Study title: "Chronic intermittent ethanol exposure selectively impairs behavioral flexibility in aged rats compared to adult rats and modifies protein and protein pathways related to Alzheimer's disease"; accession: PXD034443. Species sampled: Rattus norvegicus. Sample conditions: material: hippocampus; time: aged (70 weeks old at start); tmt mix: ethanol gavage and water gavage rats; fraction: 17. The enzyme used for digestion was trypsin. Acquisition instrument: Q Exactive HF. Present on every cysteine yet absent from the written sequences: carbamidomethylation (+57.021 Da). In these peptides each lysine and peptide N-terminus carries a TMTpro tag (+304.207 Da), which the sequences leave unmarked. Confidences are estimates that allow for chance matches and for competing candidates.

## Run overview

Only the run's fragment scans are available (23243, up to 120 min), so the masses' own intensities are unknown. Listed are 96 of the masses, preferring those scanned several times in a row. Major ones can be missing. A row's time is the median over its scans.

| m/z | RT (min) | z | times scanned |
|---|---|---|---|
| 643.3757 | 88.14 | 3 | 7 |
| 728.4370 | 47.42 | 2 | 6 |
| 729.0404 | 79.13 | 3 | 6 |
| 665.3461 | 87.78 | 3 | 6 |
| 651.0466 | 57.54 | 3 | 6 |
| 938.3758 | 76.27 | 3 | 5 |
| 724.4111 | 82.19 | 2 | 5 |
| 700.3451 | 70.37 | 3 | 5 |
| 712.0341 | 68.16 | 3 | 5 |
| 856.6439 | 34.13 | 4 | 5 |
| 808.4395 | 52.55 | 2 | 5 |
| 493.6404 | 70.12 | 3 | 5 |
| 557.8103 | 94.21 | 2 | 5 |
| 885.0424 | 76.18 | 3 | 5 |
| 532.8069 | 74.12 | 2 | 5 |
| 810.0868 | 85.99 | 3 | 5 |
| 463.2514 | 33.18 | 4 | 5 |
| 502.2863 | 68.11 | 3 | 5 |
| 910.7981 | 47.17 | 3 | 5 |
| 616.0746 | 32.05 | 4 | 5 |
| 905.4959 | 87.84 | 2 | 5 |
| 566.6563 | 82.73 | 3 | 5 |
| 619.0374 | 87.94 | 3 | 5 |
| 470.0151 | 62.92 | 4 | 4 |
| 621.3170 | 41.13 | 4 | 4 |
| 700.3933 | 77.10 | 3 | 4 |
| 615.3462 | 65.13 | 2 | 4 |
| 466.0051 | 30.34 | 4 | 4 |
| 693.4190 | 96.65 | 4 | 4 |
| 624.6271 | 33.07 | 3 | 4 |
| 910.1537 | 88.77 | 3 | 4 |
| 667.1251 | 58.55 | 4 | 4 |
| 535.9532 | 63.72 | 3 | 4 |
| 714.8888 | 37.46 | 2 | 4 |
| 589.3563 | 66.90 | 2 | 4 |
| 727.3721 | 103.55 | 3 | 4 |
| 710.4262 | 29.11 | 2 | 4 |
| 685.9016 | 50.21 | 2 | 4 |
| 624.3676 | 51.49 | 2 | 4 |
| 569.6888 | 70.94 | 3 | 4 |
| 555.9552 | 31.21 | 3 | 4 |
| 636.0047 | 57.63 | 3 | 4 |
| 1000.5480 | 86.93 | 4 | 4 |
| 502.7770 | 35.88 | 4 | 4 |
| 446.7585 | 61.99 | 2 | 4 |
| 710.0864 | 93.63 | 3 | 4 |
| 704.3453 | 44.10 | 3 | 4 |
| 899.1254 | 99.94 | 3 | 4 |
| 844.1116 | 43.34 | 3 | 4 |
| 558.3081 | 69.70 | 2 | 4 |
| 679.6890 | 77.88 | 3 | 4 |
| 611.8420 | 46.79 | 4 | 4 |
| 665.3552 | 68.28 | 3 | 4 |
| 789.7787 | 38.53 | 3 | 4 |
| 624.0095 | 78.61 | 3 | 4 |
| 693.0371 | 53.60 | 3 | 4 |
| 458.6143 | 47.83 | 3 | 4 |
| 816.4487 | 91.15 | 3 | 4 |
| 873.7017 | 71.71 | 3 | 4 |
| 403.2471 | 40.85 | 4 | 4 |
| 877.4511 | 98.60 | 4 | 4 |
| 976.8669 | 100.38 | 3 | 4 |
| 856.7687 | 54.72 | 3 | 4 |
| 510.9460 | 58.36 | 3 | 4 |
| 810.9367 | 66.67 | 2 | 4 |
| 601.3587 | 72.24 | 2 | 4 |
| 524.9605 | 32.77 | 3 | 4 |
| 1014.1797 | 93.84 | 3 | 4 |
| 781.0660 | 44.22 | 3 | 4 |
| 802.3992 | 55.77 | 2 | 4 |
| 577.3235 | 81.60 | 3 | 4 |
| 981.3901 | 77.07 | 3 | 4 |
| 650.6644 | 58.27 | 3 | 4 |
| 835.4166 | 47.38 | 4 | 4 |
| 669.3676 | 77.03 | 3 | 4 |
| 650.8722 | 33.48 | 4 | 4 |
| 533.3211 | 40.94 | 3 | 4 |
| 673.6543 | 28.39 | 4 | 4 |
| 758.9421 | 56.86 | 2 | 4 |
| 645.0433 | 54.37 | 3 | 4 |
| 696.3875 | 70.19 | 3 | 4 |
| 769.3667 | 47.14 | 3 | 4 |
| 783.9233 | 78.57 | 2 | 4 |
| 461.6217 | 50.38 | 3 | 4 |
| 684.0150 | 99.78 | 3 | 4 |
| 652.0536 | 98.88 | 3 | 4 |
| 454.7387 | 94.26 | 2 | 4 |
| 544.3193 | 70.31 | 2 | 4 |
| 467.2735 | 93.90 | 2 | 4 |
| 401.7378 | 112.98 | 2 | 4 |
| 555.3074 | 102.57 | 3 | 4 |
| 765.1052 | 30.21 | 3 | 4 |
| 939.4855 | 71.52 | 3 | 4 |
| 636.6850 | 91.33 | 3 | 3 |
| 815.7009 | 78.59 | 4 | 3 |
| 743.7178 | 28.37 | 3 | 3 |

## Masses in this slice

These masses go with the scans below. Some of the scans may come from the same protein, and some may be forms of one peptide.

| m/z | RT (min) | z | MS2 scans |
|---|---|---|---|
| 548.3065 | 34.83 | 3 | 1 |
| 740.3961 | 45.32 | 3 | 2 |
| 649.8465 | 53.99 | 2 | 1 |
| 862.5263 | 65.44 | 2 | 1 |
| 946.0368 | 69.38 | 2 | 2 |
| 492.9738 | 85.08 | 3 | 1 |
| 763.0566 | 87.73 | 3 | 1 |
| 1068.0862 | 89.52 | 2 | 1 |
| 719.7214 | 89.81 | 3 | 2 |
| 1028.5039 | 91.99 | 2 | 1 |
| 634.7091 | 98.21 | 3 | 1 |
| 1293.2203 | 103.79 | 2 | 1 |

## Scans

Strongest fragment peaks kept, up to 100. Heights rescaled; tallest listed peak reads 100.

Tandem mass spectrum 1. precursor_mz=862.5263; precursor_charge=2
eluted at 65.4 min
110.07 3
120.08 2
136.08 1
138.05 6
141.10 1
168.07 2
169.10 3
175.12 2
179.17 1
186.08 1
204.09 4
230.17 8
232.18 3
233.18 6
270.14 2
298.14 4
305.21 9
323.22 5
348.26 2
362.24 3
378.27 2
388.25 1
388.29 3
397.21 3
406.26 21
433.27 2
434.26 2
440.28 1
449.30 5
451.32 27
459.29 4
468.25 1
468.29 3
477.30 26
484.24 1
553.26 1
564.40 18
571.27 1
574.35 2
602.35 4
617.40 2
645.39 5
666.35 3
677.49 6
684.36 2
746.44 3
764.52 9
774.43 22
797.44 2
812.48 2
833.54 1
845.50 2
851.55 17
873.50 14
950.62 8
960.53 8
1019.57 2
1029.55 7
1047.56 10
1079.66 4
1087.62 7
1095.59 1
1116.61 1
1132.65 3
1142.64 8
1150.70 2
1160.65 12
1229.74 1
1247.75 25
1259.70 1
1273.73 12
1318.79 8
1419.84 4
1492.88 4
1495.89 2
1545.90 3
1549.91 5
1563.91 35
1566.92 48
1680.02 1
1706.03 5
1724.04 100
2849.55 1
ID: TAPAEVSSIIK (secure)
Fragment annotation: {"451.32": "y1", "564.40": "y2", "677.49": "y3", "764.52": "y4", "851.55": "y5", "950.62": "y6", "1079.66": "y7", "1150.70": "y8", "1247.75": "y9", "1318.79": "y10", "406.26": "b1", "477.30": "b2", "574.35": "b3", "645.39": "b4", "774.43": "b5", "873.50": "b6", "960.53": "b7", "1047.56": "b8", "1160.65": "b9", "1273.73": "b10", "833.54": "y5-H2O", "1229.74": "y9-H2O", "459.29": "b2-H2O", "1029.55": "b8-H2O", "1142.64": "b9-H2O", "378.27": "a1", "449.30": "a2", "617.40": "a4", "746.44": "a5", "845.50": "a6", "1019.57": "a8", "1132.65": "a9", "1724.04": "p", "141.10": "int(AP-CO)", "169.10": "int(AP)", "298.14": "int(PAE)", "397.21": "int(PAEV)", "484.24": "int(PAEVS)", "571.27": "int(PAEVSS)", "305.21": "intact tag"}

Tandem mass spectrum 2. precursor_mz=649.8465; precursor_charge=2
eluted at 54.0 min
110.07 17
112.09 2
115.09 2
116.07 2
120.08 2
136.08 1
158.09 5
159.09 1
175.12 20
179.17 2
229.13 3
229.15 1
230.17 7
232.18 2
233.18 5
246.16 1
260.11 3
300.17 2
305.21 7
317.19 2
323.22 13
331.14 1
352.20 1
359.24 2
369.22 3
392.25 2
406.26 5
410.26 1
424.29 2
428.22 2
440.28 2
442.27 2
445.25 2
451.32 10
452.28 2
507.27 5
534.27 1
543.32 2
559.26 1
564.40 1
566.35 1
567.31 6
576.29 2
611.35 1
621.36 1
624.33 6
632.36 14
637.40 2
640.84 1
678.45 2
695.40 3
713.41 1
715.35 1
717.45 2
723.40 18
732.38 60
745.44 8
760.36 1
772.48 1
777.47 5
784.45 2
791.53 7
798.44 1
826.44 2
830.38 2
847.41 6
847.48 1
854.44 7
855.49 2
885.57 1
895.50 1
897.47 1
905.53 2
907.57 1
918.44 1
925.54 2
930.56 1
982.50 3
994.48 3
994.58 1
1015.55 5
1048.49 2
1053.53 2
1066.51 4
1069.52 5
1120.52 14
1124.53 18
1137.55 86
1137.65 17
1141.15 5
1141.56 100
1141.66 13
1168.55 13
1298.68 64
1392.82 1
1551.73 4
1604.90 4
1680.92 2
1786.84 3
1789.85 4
ID: FDGVMQAAR (secure)
Fragment annotation: {"175.12": "y1", "246.16": "y2", "317.19": "y3", "445.25": "y4", "576.29": "y5", "732.38": "y7", "847.41": "y8", "452.28": "b1", "567.31": "b2", "624.33": "b3", "723.40": "b4", "854.44": "b5", "982.50": "b6", "1053.53": "b7", "158.09": "y1-NH3", "229.13": "y2-NH3", "300.17": "y3-NH3", "428.22": "y4-NH3", "559.26": "y5-NH3", "715.35": "y7-NH3", "830.38": "y8-NH3", "424.29": "a1", "695.40": "a4", "640.84": "p-H2O²⁺", "1298.68": "p", "331.14": "int(MQA)", "112.09": "imm R-NH3", "120.08": "imm F", "305.21": "intact tag"}

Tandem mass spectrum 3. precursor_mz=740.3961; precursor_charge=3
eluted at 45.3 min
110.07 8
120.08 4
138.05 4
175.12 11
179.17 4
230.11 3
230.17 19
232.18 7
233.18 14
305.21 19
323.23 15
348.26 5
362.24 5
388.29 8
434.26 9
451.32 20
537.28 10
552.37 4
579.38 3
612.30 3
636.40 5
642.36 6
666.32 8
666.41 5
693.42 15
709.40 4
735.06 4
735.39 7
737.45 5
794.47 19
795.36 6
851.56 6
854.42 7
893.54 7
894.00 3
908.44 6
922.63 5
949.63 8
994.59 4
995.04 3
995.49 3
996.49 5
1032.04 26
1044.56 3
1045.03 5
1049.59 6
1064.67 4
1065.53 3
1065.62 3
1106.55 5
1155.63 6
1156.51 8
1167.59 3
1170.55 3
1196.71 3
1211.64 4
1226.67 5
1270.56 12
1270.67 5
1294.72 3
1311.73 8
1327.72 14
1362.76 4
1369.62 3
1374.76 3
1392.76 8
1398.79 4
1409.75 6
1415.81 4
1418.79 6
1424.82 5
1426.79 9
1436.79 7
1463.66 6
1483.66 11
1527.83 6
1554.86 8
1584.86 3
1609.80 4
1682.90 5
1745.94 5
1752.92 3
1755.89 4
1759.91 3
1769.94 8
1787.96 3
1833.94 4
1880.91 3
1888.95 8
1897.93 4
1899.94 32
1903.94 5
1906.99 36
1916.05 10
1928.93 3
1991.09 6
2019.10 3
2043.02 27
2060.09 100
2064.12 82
ID: KNVNCSIEESFQR (probable)
Fragment annotation: {"175.12": "y1", "537.28": "y4", "666.32": "y5", "795.36": "y6", "908.44": "y7", "851.56": "b2", "1064.67": "b4", "1311.73": "b6", "1424.82": "b7", "1682.90": "b9", "1769.94": "b10", "922.63": "a3", "120.08": "imm F", "305.21": "intact tag"}

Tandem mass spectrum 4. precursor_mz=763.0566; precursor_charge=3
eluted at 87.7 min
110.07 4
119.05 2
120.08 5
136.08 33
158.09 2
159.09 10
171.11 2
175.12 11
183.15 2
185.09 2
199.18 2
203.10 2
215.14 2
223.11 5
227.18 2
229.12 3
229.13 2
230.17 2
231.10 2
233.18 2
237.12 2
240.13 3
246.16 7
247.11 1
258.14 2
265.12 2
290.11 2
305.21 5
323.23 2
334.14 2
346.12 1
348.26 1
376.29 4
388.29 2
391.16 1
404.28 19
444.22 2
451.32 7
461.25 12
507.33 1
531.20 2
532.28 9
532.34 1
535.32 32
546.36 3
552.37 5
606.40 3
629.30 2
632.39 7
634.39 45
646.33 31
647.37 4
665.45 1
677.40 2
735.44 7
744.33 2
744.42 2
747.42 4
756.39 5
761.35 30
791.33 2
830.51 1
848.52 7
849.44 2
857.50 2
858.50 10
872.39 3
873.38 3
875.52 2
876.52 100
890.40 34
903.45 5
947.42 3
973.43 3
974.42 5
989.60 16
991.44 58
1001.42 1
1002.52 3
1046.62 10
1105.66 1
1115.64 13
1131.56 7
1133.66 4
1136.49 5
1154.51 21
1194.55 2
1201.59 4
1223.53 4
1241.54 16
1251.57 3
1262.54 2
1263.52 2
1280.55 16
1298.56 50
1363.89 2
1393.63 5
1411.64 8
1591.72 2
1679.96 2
ID: VMVELLGSYTEDNASQAR (secure)
Fragment annotation: {"175.12": "y1", "246.16": "y2", "461.25": "y4", "532.28": "y5", "646.33": "y6", "761.35": "y7", "890.40": "y8", "991.44": "y9", "1154.51": "y10", "1241.54": "y11", "1298.56": "y12", "1411.64": "y13", "404.28": "b1", "535.32": "b2", "634.39": "b3", "876.52": "b5", "989.60": "b6", "1046.62": "b7", "1133.66": "b8", "158.09": "y1-NH3", "229.13": "y2-NH3", "444.22": "y4-NH3", "629.30": "y6-NH3", "744.33": "y7-NH3", "872.39": "y8-H2O", "873.38": "y8-NH3", "973.43": "y9-H2O", "974.42": "y9-NH3", "1136.49": "y10-H2O", "1223.53": "y11-H2O", "1280.55": "y12-H2O", "1393.63": "y13-H2O", "858.50": "b5-H2O", "1115.64": "b8-H2O", "376.29": "a1", "507.33": "a2", "606.40": "a3", "848.52": "a5", "1105.66": "a8", "171.11": "int(LG)", "199.18": "int(LL-CO)", "203.10": "int(TE-CO)", "227.18": "int(LL)", "229.12": "int(VE)", "231.10": "int(TE)", "237.12": "int(YT-CO)", "240.13": "int(LGS-H2O)", "247.11": "int(YT-H2O)", "258.14": "int(LGS)", "265.12": "int(YT)", "346.12": "int(TED)", "136.08": "imm Y", "305.21": "intact tag"}

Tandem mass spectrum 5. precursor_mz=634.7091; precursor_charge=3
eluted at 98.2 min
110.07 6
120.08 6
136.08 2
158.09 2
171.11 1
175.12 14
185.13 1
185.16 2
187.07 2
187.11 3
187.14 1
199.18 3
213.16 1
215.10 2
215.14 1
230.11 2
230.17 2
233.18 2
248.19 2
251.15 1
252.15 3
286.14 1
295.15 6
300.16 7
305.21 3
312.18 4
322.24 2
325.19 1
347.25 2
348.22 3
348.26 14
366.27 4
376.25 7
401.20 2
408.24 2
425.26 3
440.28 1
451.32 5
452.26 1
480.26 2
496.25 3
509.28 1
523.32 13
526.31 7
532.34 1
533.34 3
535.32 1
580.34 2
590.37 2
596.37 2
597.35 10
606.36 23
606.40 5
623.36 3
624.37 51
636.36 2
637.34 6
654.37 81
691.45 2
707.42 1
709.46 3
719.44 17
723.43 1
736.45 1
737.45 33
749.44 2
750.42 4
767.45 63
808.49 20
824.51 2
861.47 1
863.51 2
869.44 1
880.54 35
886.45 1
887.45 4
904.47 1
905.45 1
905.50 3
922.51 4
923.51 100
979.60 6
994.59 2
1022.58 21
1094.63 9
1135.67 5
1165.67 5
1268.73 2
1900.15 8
ID: AFTLADVLLGATLHR (secure)
Fragment annotation: {"175.12": "y1", "312.18": "y2", "425.26": "y3", "526.31": "y4", "597.35": "y5", "654.37": "y6", "767.45": "y7", "880.54": "y8", "979.60": "y9", "1094.63": "y10", "1165.67": "y11", "376.25": "b1", "523.32": "b2", "624.37": "b3", "737.45": "b4", "808.49": "b5", "923.51": "b6", "1022.58": "b7", "1135.67": "b8", "158.09": "y1-NH3", "295.15": "y2-NH3", "408.24": "y3-NH3", "509.28": "y4-NH3", "636.36": "y6-H2O", "637.34": "y6-NH3", "749.44": "y7-H2O", "750.42": "y7-NH3", "863.51": "y8-NH3", "606.36": "b3-H2O", "719.44": "b4-H2O", "905.50": "b6-H2O", "348.26": "a1", "596.37": "a3", "709.46": "a4", "994.59": "a7", "171.11": "int(LG)", "185.13": "int(LA)", "185.16": "int(VL-CO)", "187.07": "int(AD)", "187.11": "int(DV-CO)", "187.14": "int(TL-CO)", "213.16": "int(VL)", "215.10": "int(DV)", "215.14": "int(TL)", "230.11": "int(GAT)", "286.14": "int(ADV)", "300.16": "int(LAD)", "401.20": "int(TLAD)", "110.07": "imm H", "120.08": "imm F", "305.21": "intact tag"}

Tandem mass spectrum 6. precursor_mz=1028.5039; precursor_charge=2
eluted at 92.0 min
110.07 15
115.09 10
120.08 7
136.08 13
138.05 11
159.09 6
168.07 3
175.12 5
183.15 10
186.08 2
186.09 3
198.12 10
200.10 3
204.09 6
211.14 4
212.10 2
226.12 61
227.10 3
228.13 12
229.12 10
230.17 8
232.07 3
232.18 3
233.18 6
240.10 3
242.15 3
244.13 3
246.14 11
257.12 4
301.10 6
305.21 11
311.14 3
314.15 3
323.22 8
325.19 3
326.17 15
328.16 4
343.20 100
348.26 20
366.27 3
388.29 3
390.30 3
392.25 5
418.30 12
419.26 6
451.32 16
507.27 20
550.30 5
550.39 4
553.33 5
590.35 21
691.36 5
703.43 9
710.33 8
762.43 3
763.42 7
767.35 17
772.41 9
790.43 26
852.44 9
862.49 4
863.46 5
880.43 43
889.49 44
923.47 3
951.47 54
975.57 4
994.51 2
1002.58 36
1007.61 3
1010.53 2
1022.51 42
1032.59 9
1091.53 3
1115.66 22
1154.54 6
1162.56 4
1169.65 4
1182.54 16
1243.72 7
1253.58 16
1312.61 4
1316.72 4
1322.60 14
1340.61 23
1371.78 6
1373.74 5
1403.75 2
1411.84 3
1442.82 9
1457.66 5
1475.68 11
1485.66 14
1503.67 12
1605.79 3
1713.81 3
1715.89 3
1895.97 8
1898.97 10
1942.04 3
ID: NMCGLAACASYPIPQV (secure)
Fragment annotation: {"246.14": "y2", "343.20": "y3", "553.33": "y5", "419.26": "b1", "550.30": "b2", "710.33": "b3", "767.35": "b4", "880.43": "b5", "951.47": "b6", "1022.51": "b7", "1182.54": "b8", "1253.58": "b9", "1340.61": "b10", "1503.67": "b11", "1713.81": "b13", "228.13": "y2-H2O", "229.12": "y2-NH3", "325.19": "y3-H2O", "326.17": "y3-NH3", "1322.60": "b10-H2O", "1485.66": "b11-H2O", "852.44": "a5", "923.47": "a6", "994.51": "a7", "1154.54": "a8", "1312.61": "a10", "1475.68": "a11", "242.15": "int(GLA)", "136.08": "imm Y", "305.21": "intact tag"}

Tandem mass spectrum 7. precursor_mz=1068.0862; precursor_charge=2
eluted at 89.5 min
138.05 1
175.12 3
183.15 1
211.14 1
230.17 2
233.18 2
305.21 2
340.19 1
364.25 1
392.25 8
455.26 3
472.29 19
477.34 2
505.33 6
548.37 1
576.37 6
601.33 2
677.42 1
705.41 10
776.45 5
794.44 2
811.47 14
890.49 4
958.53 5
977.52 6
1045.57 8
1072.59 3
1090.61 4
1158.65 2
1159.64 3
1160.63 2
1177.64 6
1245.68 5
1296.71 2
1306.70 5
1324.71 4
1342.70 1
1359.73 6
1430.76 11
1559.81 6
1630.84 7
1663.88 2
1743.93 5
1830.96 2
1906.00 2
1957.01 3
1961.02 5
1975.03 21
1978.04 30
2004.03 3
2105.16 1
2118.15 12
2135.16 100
ID: SLAEANSLSFPLEPLSR (secure)
Fragment annotation: {"175.12": "y1", "472.29": "y4", "601.33": "y5", "811.47": "y7", "958.53": "y8", "1045.57": "y9", "1158.65": "y10", "1245.68": "y11", "1359.73": "y12", "1430.76": "y13", "1559.81": "y14", "1630.84": "y15", "1743.93": "y16", "392.25": "b1", "505.33": "b2", "576.37": "b3", "705.41": "b4", "776.45": "b5", "890.49": "b6", "977.52": "b7", "1090.61": "b8", "1177.64": "b9", "1324.71": "b10", "1663.88": "b13", "455.26": "y4-NH3", "794.44": "y7-NH3", "1342.70": "y12-NH3", "1072.59": "b8-H2O", "1306.70": "b10-H2O", "364.25": "a1", "477.34": "a2", "548.37": "a3", "677.42": "a4", "1296.71": "a10", "2135.16": "p", "183.15": "int(PL-CO)", "211.14": "int(PL)", "340.19": "int(PLE)", "305.21": "intact tag"}

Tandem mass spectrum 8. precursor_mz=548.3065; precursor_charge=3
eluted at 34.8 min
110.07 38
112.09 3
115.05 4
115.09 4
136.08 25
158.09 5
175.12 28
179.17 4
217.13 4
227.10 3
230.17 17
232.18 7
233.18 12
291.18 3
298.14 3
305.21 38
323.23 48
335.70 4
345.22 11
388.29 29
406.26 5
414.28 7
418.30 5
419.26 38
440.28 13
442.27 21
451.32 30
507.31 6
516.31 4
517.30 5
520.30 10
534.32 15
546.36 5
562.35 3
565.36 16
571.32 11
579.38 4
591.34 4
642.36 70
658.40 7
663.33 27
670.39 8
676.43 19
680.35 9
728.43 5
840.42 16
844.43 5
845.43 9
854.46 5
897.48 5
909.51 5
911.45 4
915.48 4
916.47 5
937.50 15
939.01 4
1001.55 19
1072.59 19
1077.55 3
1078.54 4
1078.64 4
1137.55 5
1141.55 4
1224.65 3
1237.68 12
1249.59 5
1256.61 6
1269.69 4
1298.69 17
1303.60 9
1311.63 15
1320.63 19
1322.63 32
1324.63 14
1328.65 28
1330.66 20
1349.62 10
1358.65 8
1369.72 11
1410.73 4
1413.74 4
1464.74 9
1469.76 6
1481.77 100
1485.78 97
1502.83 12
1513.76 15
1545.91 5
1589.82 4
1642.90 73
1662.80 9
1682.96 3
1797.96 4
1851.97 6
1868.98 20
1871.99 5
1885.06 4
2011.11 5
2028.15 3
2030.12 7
ID: NPPGASSYNK (probable)
Fragment annotation: {"451.32": "y1", "565.36": "y2", "728.43": "y3", "1224.65": "y9", "419.26": "b1", "516.31": "b2", "670.39": "b4", "915.48": "b7", "1078.54": "b8", "897.48": "b7-H2O", "1642.90": "p", "136.08": "imm Y", "305.21": "intact tag"}

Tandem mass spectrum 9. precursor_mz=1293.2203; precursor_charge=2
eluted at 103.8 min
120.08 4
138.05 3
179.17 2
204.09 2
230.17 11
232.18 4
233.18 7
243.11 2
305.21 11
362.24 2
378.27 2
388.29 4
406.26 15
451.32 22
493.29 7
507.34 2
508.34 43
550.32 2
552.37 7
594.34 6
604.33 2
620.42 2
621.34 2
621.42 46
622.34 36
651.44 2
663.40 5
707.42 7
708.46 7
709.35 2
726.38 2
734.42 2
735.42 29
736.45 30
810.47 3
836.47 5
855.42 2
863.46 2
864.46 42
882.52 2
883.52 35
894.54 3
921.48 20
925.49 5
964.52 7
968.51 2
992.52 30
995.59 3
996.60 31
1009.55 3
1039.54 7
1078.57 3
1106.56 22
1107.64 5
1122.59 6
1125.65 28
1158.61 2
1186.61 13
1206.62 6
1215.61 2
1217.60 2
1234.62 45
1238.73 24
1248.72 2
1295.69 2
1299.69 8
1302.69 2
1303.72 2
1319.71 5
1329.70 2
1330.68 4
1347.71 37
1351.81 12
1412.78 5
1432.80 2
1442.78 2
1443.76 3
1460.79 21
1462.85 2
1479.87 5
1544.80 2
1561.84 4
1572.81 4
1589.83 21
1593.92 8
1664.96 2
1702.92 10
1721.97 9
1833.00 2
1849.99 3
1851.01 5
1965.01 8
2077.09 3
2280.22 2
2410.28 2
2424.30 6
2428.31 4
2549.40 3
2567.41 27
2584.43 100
ID: TSEIEGANQLLELFDLGK (secure)
Fragment annotation: {"451.32": "y1", "508.34": "y2", "621.42": "y3", "736.45": "y4", "883.52": "y5", "996.60": "y6", "1125.65": "y7", "1238.73": "y8", "1351.81": "y9", "1479.87": "y10", "1593.92": "y11", "1664.96": "y12", "1721.97": "y13", "1851.01": "y14", "406.26": "b1", "493.29": "b2", "622.34": "b3", "735.42": "b4", "864.46": "b5", "921.48": "b6", "992.52": "b7", "1106.56": "b8", "1234.62": "b9", "1347.71": "b10", "1460.79": "b11", "1589.83": "b12", "1702.92": "b13", "1849.99": "b14", "1965.01": "b15", "1107.64": "y7-H2O", "1462.85": "y10-NH3", "604.33": "b3-H2O", "1217.60": "b9-NH3", "1329.70": "b10-H2O", "1330.68": "b10-NH3", "1442.78": "b11-H2O", "1443.76": "b11-NH3", "1572.81": "b12-NH3", "378.27": "a1", "594.34": "a3", "707.42": "a4", "836.47": "a5", "964.52": "a7", "1078.57": "a8", "1206.62": "a9", "1319.71": "a10", "1432.80": "a11", "1561.84": "a12", "243.11": "int(NQ)", "120.08": "imm F", "305.21": "intact tag"}

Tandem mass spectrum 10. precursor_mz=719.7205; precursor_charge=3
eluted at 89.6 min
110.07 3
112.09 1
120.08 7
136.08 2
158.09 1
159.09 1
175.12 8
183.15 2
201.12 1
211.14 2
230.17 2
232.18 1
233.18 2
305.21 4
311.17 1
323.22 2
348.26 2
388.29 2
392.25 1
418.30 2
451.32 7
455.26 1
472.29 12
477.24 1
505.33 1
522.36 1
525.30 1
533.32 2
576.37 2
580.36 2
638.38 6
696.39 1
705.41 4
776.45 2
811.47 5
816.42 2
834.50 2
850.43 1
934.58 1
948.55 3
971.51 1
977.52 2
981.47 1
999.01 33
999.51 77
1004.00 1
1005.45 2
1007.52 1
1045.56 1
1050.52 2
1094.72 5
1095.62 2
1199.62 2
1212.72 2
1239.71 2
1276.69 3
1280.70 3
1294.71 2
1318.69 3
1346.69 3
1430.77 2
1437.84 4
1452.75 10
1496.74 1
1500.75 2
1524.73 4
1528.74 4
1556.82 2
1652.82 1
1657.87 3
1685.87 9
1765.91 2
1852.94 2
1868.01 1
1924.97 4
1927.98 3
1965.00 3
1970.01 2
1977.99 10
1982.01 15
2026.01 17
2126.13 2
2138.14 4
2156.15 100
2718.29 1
ID: no peptide assigned

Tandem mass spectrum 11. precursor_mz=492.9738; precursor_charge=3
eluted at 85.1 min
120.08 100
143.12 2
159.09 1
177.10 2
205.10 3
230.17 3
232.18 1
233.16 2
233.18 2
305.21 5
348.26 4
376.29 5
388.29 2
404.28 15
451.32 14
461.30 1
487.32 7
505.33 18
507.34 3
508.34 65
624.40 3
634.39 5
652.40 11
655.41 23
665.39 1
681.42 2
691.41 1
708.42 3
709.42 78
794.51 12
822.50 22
ID: VTFGLFGK (secure)
Fragment annotation: {"451.32": "y1", "508.34": "y2", "655.41": "y3", "404.28": "b1", "505.33": "b2", "652.40": "b3", "709.42": "b4", "822.50": "b5", "487.32": "b2-H2O", "634.39": "b3-H2O", "691.41": "b4-H2O", "376.29": "a1", "624.40": "a3", "681.42": "a4", "794.51": "a5", "177.10": "int(FG-CO)", "205.10": "int(FG)", "120.08": "imm F", "305.21": "intact tag"}

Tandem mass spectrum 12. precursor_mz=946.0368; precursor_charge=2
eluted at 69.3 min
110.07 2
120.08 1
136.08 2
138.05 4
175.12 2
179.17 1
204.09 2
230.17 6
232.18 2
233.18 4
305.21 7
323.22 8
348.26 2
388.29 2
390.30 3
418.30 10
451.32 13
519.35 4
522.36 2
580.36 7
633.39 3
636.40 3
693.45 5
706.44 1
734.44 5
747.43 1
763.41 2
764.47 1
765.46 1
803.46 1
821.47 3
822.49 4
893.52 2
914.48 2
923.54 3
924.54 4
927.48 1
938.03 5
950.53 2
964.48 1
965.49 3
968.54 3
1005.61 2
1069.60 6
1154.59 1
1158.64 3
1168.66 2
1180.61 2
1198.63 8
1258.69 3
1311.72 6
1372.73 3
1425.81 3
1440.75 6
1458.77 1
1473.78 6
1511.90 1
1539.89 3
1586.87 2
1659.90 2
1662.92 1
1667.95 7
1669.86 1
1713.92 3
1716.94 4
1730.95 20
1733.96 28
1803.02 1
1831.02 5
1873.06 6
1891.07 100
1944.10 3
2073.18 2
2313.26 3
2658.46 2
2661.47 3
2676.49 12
ID: LTNTSFTEIEK (secure)
Fragment annotation: {"451.32": "y1", "580.36": "y2", "693.45": "y3", "822.49": "y4", "923.54": "y5", "1258.69": "y8", "1372.73": "y9", "1473.78": "y10", "418.30": "b1", "519.35": "b2", "633.39": "b3", "734.44": "b4", "821.47": "b5", "968.54": "b6", "1069.60": "b7", "1198.63": "b8", "1311.72": "b9", "1440.75": "b10", "803.46": "b5-H2O", "950.53": "b6-H2O", "1180.61": "b8-H2O", "390.30": "a1", "706.44": "a4", "1891.07": "p", "120.08": "imm F", "305.21": "intact tag", "924.54": "y5 isotope"}

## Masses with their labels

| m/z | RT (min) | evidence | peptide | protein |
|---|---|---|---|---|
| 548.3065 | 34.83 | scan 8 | NPPGASSYNK | Hnrnpul1 |
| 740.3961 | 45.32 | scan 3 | KNVNCSIEESFQR | Hmgcl |
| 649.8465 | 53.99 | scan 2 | FDGVMQAAR | Hmgcl |
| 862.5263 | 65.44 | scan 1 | TAPAEVSSIIK | Arfgap3 |
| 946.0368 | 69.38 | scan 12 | LTNTSFTEIEK | Arfgap3 |
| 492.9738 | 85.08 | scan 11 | VTFGLFGK | Ppib |
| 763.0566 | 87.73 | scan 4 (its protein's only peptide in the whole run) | VMVELLGSYTEDNASQAR | Eif3m (rests on one peptide) |
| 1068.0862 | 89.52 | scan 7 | SLAEANSLSFPLEPLSR | Ccny |
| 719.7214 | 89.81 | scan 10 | not assigned | - |
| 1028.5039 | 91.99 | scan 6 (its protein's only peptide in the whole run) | NMCGLAACASYPIPQV | Ctsh (rests on one peptide) |
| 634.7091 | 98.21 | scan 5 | AFTLADVLLGATLHR | Gdap1l1 |
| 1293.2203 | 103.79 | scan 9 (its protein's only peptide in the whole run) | TSEIEGANQLLELFDLGK | Mdp1 (rests on one peptide) |

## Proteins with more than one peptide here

- Scans 1 and 12: 2 peptides of ADP-ribosylation factor GTPase-activating protein 3 (Arfgap3, Q4KLN7). These scans cover residues 206-216 and 238-248 of its 525 residues.
- Scans 2 and 3: 2 peptides of Hydroxymethylglutaryl-CoA lyase, mitochondrial (Hmgcl, P97519). These scans cover residues 137-158 of its 325 residues.